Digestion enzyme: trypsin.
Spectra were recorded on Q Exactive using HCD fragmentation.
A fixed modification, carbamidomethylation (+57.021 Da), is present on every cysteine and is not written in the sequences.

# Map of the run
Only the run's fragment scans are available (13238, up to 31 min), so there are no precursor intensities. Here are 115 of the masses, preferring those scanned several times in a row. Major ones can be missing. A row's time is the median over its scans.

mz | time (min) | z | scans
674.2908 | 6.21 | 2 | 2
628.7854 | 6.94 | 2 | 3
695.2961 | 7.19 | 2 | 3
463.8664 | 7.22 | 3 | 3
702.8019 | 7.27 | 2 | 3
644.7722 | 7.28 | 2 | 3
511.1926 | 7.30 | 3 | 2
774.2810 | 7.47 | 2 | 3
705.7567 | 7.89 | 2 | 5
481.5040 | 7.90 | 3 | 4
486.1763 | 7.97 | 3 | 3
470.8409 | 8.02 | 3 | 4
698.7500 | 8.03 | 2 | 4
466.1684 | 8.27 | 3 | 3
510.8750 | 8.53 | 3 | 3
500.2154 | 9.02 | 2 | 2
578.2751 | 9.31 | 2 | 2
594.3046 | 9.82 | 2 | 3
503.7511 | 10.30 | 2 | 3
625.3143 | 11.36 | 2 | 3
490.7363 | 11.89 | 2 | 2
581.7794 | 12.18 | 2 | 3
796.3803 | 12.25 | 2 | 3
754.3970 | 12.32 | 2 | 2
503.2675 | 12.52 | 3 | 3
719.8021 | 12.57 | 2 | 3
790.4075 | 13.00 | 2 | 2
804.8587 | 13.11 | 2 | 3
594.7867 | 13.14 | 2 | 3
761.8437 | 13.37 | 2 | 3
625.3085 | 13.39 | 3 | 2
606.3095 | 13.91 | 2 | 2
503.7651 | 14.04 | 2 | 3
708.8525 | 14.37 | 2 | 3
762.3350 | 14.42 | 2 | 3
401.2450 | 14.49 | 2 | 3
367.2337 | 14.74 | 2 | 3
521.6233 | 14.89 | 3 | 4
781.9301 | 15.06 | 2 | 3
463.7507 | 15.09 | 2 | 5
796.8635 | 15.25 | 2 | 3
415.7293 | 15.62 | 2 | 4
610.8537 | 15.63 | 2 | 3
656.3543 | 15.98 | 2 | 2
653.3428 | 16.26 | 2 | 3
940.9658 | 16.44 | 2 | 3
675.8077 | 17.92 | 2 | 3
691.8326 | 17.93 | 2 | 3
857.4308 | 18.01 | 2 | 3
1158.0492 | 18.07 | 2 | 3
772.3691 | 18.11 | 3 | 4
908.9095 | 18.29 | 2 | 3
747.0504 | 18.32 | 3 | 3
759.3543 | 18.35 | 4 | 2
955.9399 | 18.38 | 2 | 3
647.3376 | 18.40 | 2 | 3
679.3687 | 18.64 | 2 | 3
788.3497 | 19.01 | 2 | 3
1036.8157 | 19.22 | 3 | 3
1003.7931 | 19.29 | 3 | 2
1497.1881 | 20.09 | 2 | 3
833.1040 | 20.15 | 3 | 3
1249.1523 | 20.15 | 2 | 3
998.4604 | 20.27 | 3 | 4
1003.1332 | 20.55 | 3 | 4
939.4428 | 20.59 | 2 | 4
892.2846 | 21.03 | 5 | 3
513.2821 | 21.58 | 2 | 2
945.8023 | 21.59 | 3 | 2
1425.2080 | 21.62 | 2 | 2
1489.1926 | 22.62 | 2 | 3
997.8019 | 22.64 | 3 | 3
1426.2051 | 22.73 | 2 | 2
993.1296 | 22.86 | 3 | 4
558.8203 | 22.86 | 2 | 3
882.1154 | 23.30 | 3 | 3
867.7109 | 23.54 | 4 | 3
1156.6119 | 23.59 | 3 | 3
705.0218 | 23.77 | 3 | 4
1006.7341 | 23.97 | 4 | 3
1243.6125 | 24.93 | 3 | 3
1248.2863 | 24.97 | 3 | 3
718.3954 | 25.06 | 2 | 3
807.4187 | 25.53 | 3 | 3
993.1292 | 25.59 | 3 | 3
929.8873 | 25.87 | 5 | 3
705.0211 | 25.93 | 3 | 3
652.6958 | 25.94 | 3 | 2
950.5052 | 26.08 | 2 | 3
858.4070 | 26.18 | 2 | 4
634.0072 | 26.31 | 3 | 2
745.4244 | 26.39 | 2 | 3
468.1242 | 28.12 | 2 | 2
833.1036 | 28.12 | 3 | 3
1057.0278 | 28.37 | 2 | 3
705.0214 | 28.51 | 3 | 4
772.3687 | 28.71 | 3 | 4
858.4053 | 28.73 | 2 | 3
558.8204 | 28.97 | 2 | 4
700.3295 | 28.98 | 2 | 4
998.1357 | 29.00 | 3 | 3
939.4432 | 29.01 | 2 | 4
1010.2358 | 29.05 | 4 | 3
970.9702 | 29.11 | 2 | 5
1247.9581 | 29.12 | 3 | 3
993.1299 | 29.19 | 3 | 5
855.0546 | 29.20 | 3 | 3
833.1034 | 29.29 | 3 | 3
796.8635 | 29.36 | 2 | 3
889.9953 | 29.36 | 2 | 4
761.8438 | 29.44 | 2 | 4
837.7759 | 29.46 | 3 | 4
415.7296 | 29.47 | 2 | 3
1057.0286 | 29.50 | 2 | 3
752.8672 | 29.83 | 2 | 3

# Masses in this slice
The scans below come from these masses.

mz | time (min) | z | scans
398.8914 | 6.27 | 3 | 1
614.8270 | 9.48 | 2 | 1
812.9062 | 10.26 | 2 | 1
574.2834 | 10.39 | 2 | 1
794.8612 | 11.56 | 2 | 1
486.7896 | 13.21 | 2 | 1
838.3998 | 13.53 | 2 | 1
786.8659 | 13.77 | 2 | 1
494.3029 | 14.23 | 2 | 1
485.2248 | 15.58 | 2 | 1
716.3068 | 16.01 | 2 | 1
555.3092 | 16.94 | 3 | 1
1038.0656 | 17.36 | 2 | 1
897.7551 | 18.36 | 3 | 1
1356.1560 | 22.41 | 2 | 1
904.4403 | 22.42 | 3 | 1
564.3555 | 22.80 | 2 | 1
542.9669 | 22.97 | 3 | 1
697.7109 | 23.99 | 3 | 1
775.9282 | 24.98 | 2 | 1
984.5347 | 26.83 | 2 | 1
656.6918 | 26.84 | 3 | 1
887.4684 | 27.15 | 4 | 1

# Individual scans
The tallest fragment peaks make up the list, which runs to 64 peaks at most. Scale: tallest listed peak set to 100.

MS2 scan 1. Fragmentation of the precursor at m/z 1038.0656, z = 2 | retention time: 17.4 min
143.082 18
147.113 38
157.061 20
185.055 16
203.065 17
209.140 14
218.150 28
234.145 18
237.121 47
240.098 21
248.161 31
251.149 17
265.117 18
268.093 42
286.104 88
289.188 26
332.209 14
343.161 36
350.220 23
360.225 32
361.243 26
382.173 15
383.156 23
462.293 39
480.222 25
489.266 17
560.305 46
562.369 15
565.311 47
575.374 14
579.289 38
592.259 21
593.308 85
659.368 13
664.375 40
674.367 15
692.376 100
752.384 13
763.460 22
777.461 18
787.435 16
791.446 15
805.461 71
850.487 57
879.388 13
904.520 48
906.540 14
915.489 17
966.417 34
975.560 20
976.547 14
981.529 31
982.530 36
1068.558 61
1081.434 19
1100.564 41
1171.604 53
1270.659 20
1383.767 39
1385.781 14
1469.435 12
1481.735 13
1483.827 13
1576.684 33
Putative peptide: unidentified

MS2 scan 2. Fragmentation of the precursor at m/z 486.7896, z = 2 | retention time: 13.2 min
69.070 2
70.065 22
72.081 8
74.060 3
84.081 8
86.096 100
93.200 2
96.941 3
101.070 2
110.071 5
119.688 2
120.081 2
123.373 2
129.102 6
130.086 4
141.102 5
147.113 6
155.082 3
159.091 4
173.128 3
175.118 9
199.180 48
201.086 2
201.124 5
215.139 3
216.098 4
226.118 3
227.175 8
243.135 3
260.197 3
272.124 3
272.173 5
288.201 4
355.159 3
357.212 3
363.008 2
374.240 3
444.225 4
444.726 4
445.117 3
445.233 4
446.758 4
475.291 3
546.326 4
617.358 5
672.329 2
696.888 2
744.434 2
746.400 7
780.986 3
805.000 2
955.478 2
Putative peptide: LIEAATNLK (99%)
Peak identities: 74.060 is T immonium | 84.081 is K-NH3 immonium | 86.096 is L/I immonium | 129.102 is y1-H2O | 130.086 is y1-NH3 | 147.113 is y1 | 199.180 is a2 | 201.086 is EA internal | 215.139 is IE-CO internal | 216.098 is TN internal | 227.175 is b2 | 243.135 is IE internal | 260.197 is y2 | 272.124 is EAA internal | 357.212 is y3-NH3 | 374.240 is y3 | 475.291 is y4 | 546.326 is y5 | 617.358 is y6 | 746.400 is y7

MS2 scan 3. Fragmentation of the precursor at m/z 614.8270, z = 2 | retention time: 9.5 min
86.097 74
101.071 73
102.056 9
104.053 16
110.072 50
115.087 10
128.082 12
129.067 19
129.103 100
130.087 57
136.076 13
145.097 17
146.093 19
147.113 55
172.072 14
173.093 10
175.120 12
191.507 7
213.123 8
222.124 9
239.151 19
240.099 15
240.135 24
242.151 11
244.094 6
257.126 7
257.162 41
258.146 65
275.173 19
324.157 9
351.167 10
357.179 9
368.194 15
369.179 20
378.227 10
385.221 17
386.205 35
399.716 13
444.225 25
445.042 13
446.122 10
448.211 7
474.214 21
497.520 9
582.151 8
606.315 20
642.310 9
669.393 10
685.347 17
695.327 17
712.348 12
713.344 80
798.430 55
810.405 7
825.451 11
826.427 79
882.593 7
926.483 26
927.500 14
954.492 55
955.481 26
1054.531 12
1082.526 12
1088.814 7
Putative peptide: EGMRPAAIQQK (99%)
Peak identities: 86.097 is L/I immonium | 101.071 is Q immonium | 102.056 is a1 | 104.053 is M immonium | 129.103 is y1-H2O | 130.087 is y1-NH3 | 147.113 is y1 | 240.135 is PAA internal | 242.151 is IQ internal | 257.126 is QQ internal | 257.162 is y2-H2O | 258.146 is y2-NH3 | 275.173 is y2 | 357.179 is b7++ | 378.227 is y7++ | 385.221 is y3-H2O | 386.205 is y3-NH3 | 474.214 is b4 | 606.315 is precursor-NH3++ | 642.310 is b6 | 685.347 is a7 | 695.327 is b7-H2O | 713.344 is b7 | 798.430 is a8 | 826.427 is b8 | 954.492 is b9

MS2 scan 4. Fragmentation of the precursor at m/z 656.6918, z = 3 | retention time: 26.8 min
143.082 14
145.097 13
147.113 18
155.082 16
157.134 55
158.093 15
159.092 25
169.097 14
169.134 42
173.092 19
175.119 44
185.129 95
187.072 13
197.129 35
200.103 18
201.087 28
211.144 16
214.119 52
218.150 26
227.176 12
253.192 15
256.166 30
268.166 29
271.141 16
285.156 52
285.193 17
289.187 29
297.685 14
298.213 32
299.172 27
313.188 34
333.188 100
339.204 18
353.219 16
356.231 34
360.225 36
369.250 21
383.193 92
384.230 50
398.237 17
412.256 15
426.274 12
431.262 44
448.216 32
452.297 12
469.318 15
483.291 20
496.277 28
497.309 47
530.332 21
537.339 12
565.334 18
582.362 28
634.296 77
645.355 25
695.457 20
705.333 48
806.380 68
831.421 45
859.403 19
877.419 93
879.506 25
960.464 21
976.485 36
Putative peptide: VNALIAILAAEGEDVAEAAK (90%)
Peak identities: 145.097 is y3++ | 147.113 is y1 | 214.119 is b2 | 218.150 is y2 | 285.156 is b3 | 289.187 is y3 | 398.237 is b4 | 565.334 is b6-NH3 | 582.362 is b6

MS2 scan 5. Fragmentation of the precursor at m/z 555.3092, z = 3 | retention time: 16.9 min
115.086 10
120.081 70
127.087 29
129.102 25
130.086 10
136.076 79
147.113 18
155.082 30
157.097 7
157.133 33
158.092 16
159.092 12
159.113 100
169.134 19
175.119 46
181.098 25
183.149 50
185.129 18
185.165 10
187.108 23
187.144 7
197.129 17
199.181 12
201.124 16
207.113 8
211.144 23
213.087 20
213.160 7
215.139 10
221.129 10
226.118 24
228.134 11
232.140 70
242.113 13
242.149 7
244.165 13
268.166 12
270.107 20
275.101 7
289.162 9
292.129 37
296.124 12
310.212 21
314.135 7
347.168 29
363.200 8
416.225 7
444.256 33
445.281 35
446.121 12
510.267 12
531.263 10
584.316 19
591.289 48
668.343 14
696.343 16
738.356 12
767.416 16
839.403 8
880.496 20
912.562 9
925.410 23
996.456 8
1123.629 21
Putative peptide: SVSGPIGSVIVIHENR (90%)
Peak identities: 158.092 is y1-NH3 | 159.113 is a2 | 175.119 is y1 | 187.108 is b2 | 289.162 is y2 | 668.343 is y5 | 767.416 is y6 | 880.496 is y7 | 1123.629 is y10

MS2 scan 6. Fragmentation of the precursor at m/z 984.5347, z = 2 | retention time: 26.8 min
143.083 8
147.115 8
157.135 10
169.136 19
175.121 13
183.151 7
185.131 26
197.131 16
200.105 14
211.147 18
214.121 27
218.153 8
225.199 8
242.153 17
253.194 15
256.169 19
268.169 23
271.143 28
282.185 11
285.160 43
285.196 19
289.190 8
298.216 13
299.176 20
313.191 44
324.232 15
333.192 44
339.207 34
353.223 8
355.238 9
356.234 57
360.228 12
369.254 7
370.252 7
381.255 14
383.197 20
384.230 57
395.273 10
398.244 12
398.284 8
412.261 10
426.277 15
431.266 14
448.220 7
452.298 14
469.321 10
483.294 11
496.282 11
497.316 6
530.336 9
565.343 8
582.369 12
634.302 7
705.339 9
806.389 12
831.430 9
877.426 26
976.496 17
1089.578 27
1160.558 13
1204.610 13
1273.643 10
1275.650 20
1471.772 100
Same neutral mass as scan 4, at another charge and at about the same time. The peaks in common include scan 4's b2, b3, b4, b6, y1, y2 and y3.
Putative peptide: VNALIAILAAEGEDVAEAAK (90%)
Peak identities: 147.115 is y1 | 214.121 is b2 | 218.153 is y2 | 285.160 is b3 | 289.190 is y3 | 370.252 is a4 | 398.244 is b4 | 565.343 is b6-NH3 | 582.369 is b6 | 1160.558 is y12 | 1273.643 is y13

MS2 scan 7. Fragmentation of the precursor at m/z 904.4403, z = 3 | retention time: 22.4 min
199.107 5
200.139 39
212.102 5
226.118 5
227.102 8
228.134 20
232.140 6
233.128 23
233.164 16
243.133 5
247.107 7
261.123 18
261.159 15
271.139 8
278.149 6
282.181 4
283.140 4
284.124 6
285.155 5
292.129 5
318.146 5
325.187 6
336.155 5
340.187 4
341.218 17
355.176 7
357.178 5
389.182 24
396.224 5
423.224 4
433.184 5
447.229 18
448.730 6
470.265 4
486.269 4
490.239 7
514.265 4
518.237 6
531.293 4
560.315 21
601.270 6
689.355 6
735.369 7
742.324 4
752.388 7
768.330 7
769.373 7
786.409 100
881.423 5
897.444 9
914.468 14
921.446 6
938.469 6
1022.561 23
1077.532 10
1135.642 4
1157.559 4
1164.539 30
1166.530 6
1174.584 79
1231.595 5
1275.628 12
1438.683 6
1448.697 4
Putative peptide: NLLENPAWYTAYTPYQPEISQGR (99%)
Peak identities: 199.107 is TP internal | 200.139 is a2 | 212.102 is NP internal | 226.118 is QP internal | 227.102 is PE internal | 228.134 is b2 | 232.140 is y2 | 233.128 is PY-CO internal | 243.133 is LE internal | 261.123 is PY internal | 283.140 is NPA internal | 292.129 is YQ internal | 318.146 is YTA-H2O internal | 336.155 is YTA internal | 340.187 is PEI internal | 341.218 is b3 | 355.176 is PAW internal | 357.178 is LEN internal | 389.182 is PYQ internal | 447.229 is y4 | 448.730 is y8-H2O++ | 470.265 is b4 | 518.237 is PAWY internal | 560.315 is y5 | 689.355 is y6 | 735.369 is b7-NH3 | 752.388 is b7 | 786.409 is y7 | 897.444 is y8-NH3 | 914.468 is y8 | 921.446 is b8-NH3 | 938.469 is b8 | 1077.532 is y9 | 1157.559 is y10-NH3 | 1174.584 is y10 | 1275.628 is y11 | 1438.683 is y12

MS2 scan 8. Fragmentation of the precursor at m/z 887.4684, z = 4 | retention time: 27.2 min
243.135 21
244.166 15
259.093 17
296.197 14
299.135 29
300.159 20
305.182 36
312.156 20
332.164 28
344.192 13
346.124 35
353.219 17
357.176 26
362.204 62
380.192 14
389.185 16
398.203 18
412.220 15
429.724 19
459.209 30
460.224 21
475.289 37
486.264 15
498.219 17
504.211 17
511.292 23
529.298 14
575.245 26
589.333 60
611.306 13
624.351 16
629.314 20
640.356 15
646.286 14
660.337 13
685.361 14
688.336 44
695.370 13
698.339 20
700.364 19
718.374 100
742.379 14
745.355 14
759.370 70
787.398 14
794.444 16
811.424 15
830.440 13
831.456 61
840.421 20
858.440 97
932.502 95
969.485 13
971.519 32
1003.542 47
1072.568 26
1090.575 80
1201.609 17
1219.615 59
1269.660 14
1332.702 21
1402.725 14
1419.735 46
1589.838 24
Putative peptide: AM[Oxidation]LQDIAVLTGGTVISEEIGLSLESATLENLGSAK (99%)
Peak identities: 243.135 is EI internal | 259.093 is EE internal | 305.182 is y3 | 332.164 is b3 | 344.192 is y4-H2O | 346.124 is SEE internal | 357.176 is LQD internal | 362.204 is y4 | 389.185 is M[Oxidation]LQ internal | 459.209 is ISEE internal | 460.224 is b4 | 475.289 is y5 | 504.211 is M[Oxidation]LQD internal | 575.245 is b5 | 589.333 is y6 | 660.337 is a6 | 688.336 is b6 | 695.370 is b7-CH4SO | 700.364 is y7-H2O | 718.374 is y7 | 759.370 is b7 | 794.444 is b8-CH4SO | 830.440 is a8 | 831.456 is y8 | 840.421 is b8-H2O | 858.440 is b8 | 932.502 is y9 | 971.519 is b9 | 1003.542 is y10 | 1072.568 is b10 | 1090.575 is y11 | 1201.609 is y12-H2O | 1219.615 is y12 | 1269.660 is b13-H2O | 1332.702 is y13 | 1419.735 is y14 | 1589.838 is y16

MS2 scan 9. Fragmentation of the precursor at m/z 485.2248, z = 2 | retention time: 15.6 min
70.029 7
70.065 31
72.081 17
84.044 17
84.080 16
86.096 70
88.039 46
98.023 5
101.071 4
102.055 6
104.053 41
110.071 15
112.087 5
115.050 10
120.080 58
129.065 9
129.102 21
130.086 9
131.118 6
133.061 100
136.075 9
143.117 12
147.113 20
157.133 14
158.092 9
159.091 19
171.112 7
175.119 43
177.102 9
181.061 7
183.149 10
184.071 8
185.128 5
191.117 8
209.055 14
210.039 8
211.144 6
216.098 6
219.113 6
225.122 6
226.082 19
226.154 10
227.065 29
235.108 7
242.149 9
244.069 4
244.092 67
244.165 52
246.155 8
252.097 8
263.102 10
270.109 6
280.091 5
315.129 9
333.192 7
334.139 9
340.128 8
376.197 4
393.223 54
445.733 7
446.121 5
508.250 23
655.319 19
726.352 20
Putative peptide: DQAFDFAR (99%)
Peak identities: 84.044 is Q-NH3 immonium | 88.039 is a1 | 101.071 is Q immonium | 112.087 is R-NH3 immonium | 120.080 is F immonium | 158.092 is y1-NH3 | 175.119 is y1 | 216.098 is a2 | 226.082 is b2-H2O | 227.065 is b2-NH3 | 244.092 is b2 | 246.155 is y2 | 315.129 is b3 | 334.139 is AFD internal | 376.197 is y3-NH3 | 393.223 is y3 | 508.250 is y4 | 655.319 is y5 | 726.352 is y6

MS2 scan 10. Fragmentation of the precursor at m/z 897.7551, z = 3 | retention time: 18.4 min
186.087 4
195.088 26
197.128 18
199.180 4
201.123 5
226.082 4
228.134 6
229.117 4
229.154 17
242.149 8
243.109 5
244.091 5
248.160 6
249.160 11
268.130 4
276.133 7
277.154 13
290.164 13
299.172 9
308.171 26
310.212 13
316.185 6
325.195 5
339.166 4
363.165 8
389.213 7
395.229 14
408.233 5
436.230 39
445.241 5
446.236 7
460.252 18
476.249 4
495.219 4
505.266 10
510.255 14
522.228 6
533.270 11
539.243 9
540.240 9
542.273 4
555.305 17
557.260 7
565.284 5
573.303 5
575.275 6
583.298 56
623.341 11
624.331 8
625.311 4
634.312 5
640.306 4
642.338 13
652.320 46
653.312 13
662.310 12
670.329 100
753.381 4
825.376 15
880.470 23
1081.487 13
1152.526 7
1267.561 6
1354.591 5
Putative peptide: ASNQGVPVILDDQSDAGQAYSDAVDR (90%)
Peak identities: 389.213 is y3 | 460.252 is y4 | 540.240 is b6-NH3 | 557.260 is b6 | 575.275 is y5 | 662.310 is y6 | 753.381 is b8 | 825.376 is y7 | 1081.487 is y10 | 1152.526 is y11 | 1267.561 is y12 | 1354.591 is y13

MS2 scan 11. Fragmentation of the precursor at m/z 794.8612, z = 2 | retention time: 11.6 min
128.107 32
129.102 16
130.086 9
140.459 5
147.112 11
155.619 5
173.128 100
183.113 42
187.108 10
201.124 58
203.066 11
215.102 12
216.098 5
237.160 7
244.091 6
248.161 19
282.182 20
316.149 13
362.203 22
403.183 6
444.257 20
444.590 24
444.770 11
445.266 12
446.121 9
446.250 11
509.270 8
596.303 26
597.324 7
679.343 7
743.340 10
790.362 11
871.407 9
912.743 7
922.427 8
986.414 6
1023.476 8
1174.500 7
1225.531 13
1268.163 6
Putative peptide: VTVDSTDQM[Oxidation]SFNTK (99%)
Peak identities: 129.102 is y1-H2O | 130.086 is y1-NH3 | 147.112 is y1 | 173.128 is a2 | 183.113 is b2-H2O | 187.108 is VD-CO internal | 201.124 is b2 | 203.066 is DS internal | 215.102 is VD internal | 216.098 is NT internal | 244.091 is DQ internal | 248.161 is y2 | 282.182 is b3-H2O | 316.149 is TVD internal | 362.203 is y3 | 403.183 is TVDS internal | 509.270 is y4 | 596.303 is y5 | 679.343 is y6-CH4SO | 743.340 is y6 | 871.407 is y7 | 922.427 is y8-CH4SO | 986.414 is y8 | 1023.476 is y9-CH4SO | 1174.500 is y10 | 1225.531 is y11-CH4SO

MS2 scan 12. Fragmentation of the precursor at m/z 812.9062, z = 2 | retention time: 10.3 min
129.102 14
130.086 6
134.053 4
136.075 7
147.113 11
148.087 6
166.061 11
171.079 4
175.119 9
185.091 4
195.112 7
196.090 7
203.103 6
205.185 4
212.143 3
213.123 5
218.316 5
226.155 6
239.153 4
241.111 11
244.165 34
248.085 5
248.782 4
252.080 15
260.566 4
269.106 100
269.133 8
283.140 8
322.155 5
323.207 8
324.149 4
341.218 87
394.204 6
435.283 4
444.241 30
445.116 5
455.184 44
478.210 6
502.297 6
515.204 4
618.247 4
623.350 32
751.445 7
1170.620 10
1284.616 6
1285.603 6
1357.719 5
Putative peptide: MHWYQQKPGQPPK (99%)
Peak identities: 129.102 is y1-H2O | 130.086 is y1-NH3 | 136.075 is Y immonium | 147.113 is y1 | 195.112 is PP internal | 226.155 is y2-H2O | 241.111 is a2 | 244.165 is y2 | 269.106 is b2 | 283.140 is PGQ internal | 323.207 is y3-H2O | 341.218 is y3 | 455.184 is b3 | 478.210 is WYQ internal | 618.247 is b4 | 623.350 is y6 | 751.445 is y7 | 1170.620 is y10

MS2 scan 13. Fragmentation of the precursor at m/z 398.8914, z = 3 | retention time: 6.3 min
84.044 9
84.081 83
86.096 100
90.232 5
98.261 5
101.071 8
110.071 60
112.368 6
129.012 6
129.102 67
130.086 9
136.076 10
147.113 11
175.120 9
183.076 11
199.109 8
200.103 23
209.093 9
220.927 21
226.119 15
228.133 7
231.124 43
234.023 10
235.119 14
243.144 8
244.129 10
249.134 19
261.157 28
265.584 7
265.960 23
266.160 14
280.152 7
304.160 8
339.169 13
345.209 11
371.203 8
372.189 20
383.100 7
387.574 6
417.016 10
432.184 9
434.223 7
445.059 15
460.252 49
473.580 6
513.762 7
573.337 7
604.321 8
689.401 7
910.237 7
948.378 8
Putative peptide: KHPTGTIAQNK (99%)
Peak identities: 84.044 is Q-NH3 immonium | 84.081 is K-NH3 immonium | 86.096 is L/I immonium | 101.071 is Q immonium | 110.071 is H immonium | 129.102 is y1-H2O | 130.086 is y1-NH3 | 147.113 is y1 | 243.144 is y2-H2O | 244.129 is y2-NH3 | 249.134 is b2-NH3 | 261.157 is y2 | 266.160 is b2 | 371.203 is y3-H2O | 372.189 is y3-NH3 | 460.252 is y4 | 573.337 is y5 | 604.321 is b6-H2O

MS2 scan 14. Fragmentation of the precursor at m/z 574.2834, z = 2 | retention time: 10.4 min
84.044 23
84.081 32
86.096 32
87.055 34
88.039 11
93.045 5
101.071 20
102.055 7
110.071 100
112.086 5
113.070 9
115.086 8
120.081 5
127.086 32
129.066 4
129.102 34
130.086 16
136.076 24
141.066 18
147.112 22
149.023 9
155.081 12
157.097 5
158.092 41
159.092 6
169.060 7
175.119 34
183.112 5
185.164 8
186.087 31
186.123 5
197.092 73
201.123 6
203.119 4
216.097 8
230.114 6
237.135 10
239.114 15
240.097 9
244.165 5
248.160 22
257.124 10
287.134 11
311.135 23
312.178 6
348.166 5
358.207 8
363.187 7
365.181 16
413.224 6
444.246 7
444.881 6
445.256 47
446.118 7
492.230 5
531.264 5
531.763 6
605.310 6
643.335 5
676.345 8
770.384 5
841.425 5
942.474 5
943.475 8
Putative peptide: NAASQALEDTK (99%)
Peak identities: 84.044 is E-H2O immonium | 84.081 is K-NH3 immonium | 86.096 is L/I immonium | 87.055 is a1 | 88.039 is D immonium | 101.071 is Q immonium | 102.055 is E immonium | 129.102 is y1-H2O | 130.086 is y1-NH3 | 147.112 is y1 | 158.092 is a2 | 169.060 is b2-NH3 | 186.087 is b2 | 230.114 is AAS internal | 239.114 is b3-H2O | 240.097 is b3-NH3 | 248.160 is y2 | 257.124 is b3 | 287.134 is ASQ internal | 363.187 is y3 | 492.230 is y4 | 605.310 is y5 | 676.345 is y6

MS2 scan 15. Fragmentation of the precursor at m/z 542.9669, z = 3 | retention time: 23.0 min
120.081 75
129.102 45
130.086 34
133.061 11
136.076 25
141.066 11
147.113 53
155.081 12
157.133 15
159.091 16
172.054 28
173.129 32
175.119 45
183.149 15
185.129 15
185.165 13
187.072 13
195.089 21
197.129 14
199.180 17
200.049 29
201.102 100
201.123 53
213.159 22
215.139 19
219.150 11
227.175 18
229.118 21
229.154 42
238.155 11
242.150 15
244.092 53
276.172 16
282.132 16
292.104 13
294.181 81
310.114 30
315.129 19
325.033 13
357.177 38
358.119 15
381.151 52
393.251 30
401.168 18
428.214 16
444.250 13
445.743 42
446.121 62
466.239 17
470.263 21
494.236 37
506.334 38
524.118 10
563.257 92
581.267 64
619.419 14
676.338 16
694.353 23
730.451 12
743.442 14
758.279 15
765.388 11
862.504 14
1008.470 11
Putative peptide: HGDALSLADQILVFK (99%)
Peak identities: 120.081 is F immonium | 129.102 is y1-H2O | 130.086 is y1-NH3 | 147.113 is y1 | 157.133 is AL-CO internal | 173.129 is LS-CO internal | 185.129 is AL internal | 185.165 is LV-CO internal | 187.072 is DA internal | 195.089 is b2 | 197.129 is y3++ | 199.180 is IL-CO internal | 201.123 is LS internal | 213.159 is LV internal | 227.175 is IL internal | 242.150 is QI internal | 244.092 is DQ internal | 276.172 is y2-H2O | 282.132 is b6-H2O++ | 292.104 is b3-H2O | 294.181 is y2 | 310.114 is b3 | 315.129 is ADQ internal | 357.177 is DQI internal | 381.151 is b4 | 393.251 is y3 | 428.214 is LADQ internal | 466.239 is a5 | 470.263 is DQIL internal | 494.236 is b5 | 506.334 is y4 | 563.257 is b6-H2O | 581.267 is b6 | 619.419 is y5 | 676.338 is b7-H2O | 694.353 is b7 | 730.451 is y6-NH3 | 765.388 is b8 | 862.504 is y7 | 1008.470 is b10

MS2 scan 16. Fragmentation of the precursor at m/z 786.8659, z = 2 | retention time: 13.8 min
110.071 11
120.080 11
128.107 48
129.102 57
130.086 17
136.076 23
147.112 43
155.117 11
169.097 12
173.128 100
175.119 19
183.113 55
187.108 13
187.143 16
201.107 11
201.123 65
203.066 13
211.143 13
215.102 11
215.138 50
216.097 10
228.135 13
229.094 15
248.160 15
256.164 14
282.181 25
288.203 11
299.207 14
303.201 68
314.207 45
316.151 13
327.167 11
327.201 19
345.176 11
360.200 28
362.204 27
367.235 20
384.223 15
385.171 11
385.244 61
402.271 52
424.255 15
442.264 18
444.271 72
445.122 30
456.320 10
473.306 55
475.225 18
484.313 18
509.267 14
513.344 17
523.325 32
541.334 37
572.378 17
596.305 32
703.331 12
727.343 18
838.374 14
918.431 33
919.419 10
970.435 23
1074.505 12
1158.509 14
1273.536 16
Relative to scan 11, this peptide measures about 15.99 Da lighter. Shared peaks include scan 11's b2, y1, y2, y3, y4 and y5. Moved by the same mass: scan 11's y6 to 727.343, y8 to 970.435, y10 to 1158.509.
Putative peptide: VTVDSTDQMSFNTK (99%)
Peak identities: 120.080 is F immonium | 129.102 is y1-H2O | 130.086 is y1-NH3 | 147.112 is y1 | 173.128 is a2 | 183.113 is b2-H2O | 201.123 is b2 | 248.160 is y2 | 282.181 is b3-H2O | 316.151 is TVD internal | 345.176 is y3-NH3 | 362.204 is y3 | 509.267 is y4 | 596.305 is y5 | 727.343 is y6 | 838.374 is y7-NH3 | 970.435 is y8 | 1158.509 is y10 | 1273.536 is y11

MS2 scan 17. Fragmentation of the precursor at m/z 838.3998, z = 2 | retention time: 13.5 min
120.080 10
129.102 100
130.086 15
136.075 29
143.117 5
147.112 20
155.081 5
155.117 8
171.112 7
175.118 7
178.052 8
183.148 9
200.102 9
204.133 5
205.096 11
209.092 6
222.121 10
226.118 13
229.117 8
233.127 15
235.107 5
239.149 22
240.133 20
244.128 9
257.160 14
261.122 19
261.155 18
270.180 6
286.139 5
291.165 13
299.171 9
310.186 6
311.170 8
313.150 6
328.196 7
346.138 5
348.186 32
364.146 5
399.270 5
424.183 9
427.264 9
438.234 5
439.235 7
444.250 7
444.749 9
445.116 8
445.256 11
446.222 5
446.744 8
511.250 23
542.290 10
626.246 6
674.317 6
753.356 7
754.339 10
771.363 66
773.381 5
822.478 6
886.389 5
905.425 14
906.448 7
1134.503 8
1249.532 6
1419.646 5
Putative peptide: KQAVDFTDPYYSNK (99%)
Peak identities: 120.080 is F immonium | 129.102 is y1-H2O | 130.086 is y1-NH3 | 136.075 is Y immonium | 143.117 is AV-CO internal | 147.112 is y1 | 171.112 is AV internal | 200.102 is QA internal | 233.127 is PY-CO internal | 239.149 is b2-H2O | 240.133 is b2-NH3 | 244.128 is y2-NH3 | 257.160 is b2 | 261.122 is PY internal | 261.155 is y2 | 286.139 is AVD internal | 299.171 is QAV internal | 310.186 is b3-H2O | 311.170 is b3-NH3 | 328.196 is b3 | 346.138 is DFT-H2O internal | 348.186 is y3 | 364.146 is DFT internal | 399.270 is a4 | 424.183 is PYY internal | 427.264 is b4 | 511.250 is y4 | 542.290 is b5 | 674.317 is y5 | 753.356 is y6-H2O | 754.339 is y6-NH3 | 771.363 is y6 | 773.381 is b7-NH3 | 886.389 is y7 | 905.425 is b8 | 1134.503 is y9 | 1249.532 is y10 | 1419.646 is y12

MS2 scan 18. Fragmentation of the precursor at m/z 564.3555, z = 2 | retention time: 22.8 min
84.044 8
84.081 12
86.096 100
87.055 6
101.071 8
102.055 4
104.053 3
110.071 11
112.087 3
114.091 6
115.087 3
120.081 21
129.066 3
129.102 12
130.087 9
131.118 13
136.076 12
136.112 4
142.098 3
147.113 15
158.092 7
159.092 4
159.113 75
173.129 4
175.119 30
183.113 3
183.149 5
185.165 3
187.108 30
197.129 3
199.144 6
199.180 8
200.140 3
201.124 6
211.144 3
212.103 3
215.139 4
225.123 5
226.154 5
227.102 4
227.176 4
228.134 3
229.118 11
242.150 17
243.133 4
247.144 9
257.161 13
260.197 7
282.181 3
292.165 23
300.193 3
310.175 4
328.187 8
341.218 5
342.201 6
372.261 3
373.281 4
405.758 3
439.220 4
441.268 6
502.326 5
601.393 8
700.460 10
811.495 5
Putative peptide: SVLQVVELIK (99%)
Peak identities: 84.044 is E-H2O immonium | 84.081 is K-NH3 immonium | 86.096 is L/I immonium | 101.071 is Q immonium | 102.055 is E immonium | 129.102 is y1-H2O | 130.087 is y1-NH3 | 147.113 is y1 | 159.113 is a2 | 187.108 is b2 | 199.144 is VV internal | 199.180 is LI-CO internal | 200.140 is QV-CO internal | 201.124 is VE-CO internal | 215.139 is EL-CO internal | 225.123 is EL-H2O internal | 227.176 is LI internal | 228.134 is QV internal | 229.118 is VE internal | 242.150 is LQ internal | 243.133 is EL internal | 260.197 is y2 | 282.181 is b3-H2O | 300.193 is b3 | 310.175 is VVE-H2O internal | 328.187 is VVE internal | 341.218 is VLQ internal | 342.201 is VEL internal | 373.281 is y3 | 405.758 is y7-H2O++ | 441.268 is VVEL internal | 502.326 is y4 | 601.393 is y5 | 700.460 is y6 | 811.495 is y7-NH3

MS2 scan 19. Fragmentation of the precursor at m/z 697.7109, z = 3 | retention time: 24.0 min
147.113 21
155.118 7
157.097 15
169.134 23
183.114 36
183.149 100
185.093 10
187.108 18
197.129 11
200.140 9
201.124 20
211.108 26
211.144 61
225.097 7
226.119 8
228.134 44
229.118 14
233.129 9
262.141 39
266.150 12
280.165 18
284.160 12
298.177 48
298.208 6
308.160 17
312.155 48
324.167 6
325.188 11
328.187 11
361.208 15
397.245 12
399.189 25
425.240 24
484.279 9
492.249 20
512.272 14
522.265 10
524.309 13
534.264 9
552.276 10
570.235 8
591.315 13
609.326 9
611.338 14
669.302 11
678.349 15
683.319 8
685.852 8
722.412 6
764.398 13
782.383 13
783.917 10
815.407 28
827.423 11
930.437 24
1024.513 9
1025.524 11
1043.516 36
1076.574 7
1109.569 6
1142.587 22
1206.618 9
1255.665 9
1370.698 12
Putative peptide: INPLSPVDLVIDHSVMVDK (99%)
Peak identities: 147.113 is y1 | 200.140 is a2 | 211.108 is b2-NH3 | 228.134 is b2 | 262.141 is y2 | 266.150 is SPV-H2O internal | 280.165 is PLS-H2O internal | 284.160 is SPV internal | 298.177 is PLS internal | 308.160 is b3-NH3 | 312.155 is PVD internal | 324.167 is HSV internal | 325.188 is b3 | 328.187 is VDL internal | 361.208 is y3 | 397.245 is LSPV internal | 399.189 is SPVD internal | 425.240 is PVDL internal | 492.249 is y4 | 522.265 is y9++ | 524.309 is PVDLV internal | 591.315 is y5 | 609.326 is PLSPVD internal | 678.349 is y6 | 685.852 is y12++ | 783.917 is y14++ | 815.407 is y7 | 827.423 is y15++ | 930.437 is y8 | 1043.516 is y9 | 1142.587 is y10 | 1255.665 is y11 | 1370.698 is y12

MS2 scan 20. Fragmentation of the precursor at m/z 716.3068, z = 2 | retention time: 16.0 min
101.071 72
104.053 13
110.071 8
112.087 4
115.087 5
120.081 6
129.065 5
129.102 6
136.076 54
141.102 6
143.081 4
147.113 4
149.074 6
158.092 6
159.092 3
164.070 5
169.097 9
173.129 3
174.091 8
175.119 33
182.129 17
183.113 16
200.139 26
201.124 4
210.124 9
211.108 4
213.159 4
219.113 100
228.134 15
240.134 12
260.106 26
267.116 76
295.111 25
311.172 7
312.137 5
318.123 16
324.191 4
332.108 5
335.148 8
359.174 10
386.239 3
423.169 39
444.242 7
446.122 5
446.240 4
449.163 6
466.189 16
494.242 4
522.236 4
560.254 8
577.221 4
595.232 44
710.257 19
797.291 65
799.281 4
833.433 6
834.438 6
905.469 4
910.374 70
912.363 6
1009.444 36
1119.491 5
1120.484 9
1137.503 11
Putative peptide: YMQVLSDEMCR (99%)
Peak identities: 101.071 is Q immonium | 104.053 is M immonium | 112.087 is R-NH3 immonium | 136.076 is Y immonium | 158.092 is y1-NH3 | 173.129 is LS-CO internal | 175.119 is y1 | 183.113 is LS-H2O internal | 200.139 is QV-CO internal | 201.124 is LS internal | 213.159 is VL internal | 228.134 is QV internal | 260.106 is MQ internal | 267.116 is a2 | 295.111 is b2 | 318.123 is y2-NH3 | 332.108 is SDE internal | 335.148 is y2 | 359.174 is MQV internal | 423.169 is b3 | 449.163 is y3-NH3 | 466.189 is y3 | 494.242 is a4 | 522.236 is b4 | 560.254 is y9-H2O++ | 577.221 is y4-H2O | 595.232 is y4 | 710.257 is y5 | 797.291 is y6 | 910.374 is y7 | 1009.444 is y8 | 1119.491 is y9-H2O | 1120.484 is y9-NH3 | 1137.503 is y9

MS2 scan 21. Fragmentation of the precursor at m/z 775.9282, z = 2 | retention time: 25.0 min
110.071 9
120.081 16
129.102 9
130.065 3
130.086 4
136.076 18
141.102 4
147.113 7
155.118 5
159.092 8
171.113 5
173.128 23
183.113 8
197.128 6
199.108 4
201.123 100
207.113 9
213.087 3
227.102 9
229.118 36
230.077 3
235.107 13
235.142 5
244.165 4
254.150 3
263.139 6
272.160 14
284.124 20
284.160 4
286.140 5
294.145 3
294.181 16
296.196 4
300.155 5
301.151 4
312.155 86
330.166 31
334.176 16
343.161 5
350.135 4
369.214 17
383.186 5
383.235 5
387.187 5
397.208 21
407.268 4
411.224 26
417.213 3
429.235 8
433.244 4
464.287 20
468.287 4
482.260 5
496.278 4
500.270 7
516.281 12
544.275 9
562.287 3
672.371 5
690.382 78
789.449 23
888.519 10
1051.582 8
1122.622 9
Putative peptide: not identified

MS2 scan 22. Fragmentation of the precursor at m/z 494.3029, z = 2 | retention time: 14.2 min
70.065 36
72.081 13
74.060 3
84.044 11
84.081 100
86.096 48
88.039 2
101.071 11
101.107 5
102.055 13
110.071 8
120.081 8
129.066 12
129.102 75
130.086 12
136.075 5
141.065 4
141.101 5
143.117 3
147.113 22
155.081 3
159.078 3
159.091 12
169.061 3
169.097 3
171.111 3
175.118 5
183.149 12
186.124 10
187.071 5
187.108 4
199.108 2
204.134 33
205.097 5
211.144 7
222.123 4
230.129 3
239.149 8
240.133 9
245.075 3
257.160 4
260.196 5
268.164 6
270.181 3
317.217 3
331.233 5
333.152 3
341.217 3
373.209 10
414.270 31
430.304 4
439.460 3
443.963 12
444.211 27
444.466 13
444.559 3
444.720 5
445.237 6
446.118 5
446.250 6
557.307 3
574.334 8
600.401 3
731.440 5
Putative peptide: KQFGLPIGK (99%)
Peak identities: 70.065 is P immonium | 84.044 is Q-NH3 immonium | 84.081 is K-NH3 immonium | 86.096 is L/I immonium | 101.071 is Q immonium | 101.107 is a1 | 120.081 is F immonium | 129.102 is y1-H2O | 130.086 is y1-NH3 | 147.113 is y1 | 186.124 is y2-H2O | 187.108 is y2-NH3 | 204.134 is y2 | 222.123 is b4-H2O++ | 239.149 is b2-H2O | 240.133 is b2-NH3 | 257.160 is b2 | 268.164 is GLP internal | 317.217 is y3 | 333.152 is QFG internal | 414.270 is y4 | 557.307 is b5-NH3 | 574.334 is b5 | 731.440 is y7

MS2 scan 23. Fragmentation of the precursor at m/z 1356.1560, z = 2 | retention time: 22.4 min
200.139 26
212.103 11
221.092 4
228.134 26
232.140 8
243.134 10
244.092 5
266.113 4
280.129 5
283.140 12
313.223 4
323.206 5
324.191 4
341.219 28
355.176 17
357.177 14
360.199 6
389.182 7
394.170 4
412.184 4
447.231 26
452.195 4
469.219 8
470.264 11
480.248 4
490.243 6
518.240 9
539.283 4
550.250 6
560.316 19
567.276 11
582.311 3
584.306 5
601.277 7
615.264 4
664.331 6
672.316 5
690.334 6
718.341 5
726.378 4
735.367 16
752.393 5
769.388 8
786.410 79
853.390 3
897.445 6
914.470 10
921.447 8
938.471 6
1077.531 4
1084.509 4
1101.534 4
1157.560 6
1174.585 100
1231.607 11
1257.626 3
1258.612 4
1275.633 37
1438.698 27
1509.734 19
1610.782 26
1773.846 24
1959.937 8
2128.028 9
The same neutral mass as scan 7, in a different charge state and at about the same time. Recurring here: that scan's y4, y5, y7, y8, y9, y10, y11 and y12.
Putative peptide: NLLENPAWYTAYTPYQPEISQGR (99%)
Peak identities: 200.139 is a2 | 212.103 is NP internal | 228.134 is b2 | 232.140 is y2 | 243.134 is LE internal | 244.092 is EN internal | 283.140 is NPA internal | 313.223 is a3 | 323.206 is b3-H2O | 324.191 is b3-NH3 | 341.219 is b3 | 355.176 is PAW internal | 357.177 is LEN internal | 360.199 is y3 | 389.182 is PYQ internal | 412.184 is ENPA internal | 447.231 is y4 | 469.219 is NPAW internal | 470.264 is b4 | 518.240 is PAWY internal | 560.316 is y5 | 567.276 is b5-NH3 | 584.306 is b5 | 664.331 is b6-NH3 | 735.367 is b7-NH3 | 752.393 is b7 | 769.388 is y7-NH3 | 786.410 is y7 | 897.445 is y8-NH3 | 914.470 is y8 | 921.447 is b8-NH3 | 938.471 is b8 | 1077.531 is y9 | 1084.509 is b9-NH3 | 1101.534 is b9 | 1157.560 is y10-NH3 | 1174.585 is y10 | 1257.626 is y11-H2O | 1258.612 is y11-NH3 | 1275.633 is y11 | 1438.698 is y12 | 1509.734 is y13 | 1610.782 is y14 | 1773.846 is y15 | 1959.937 is y16 | 2128.028 is y18

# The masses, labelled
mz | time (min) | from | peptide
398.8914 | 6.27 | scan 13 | KHPTGTIAQNK
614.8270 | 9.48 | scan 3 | EGMRPAAIQQK
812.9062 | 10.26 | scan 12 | MHWYQQKPGQPPK
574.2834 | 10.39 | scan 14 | NAASQALEDTK
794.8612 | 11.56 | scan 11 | VTVDSTDQM[Oxidation]SFNTK
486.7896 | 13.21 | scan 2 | LIEAATNLK
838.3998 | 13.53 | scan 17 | KQAVDFTDPYYSNK
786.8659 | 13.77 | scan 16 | VTVDSTDQMSFNTK
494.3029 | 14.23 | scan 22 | KQFGLPIGK
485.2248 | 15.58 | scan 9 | DQAFDFAR
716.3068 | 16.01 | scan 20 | YMQVLSDEMCR
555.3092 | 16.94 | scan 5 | SVSGPIGSVIVIHENR
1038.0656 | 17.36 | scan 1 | unassigned
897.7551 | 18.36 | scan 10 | ASNQGVPVILDDQSDAGQAYSDAVDR
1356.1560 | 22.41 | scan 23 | NLLENPAWYTAYTPYQPEISQGR
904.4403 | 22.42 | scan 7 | NLLENPAWYTAYTPYQPEISQGR
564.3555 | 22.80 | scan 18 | SVLQVVELIK
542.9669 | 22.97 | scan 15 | HGDALSLADQILVFK
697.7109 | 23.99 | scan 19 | INPLSPVDLVIDHSVMVDK
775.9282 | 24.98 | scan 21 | unassigned
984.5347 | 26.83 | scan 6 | VNALIAILAAEGEDVAEAAK
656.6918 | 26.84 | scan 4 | VNALIAILAAEGEDVAEAAK
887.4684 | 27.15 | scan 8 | AM[Oxidation]LQDIAVLTGGTVISEEIGLSLESATLENLGSAK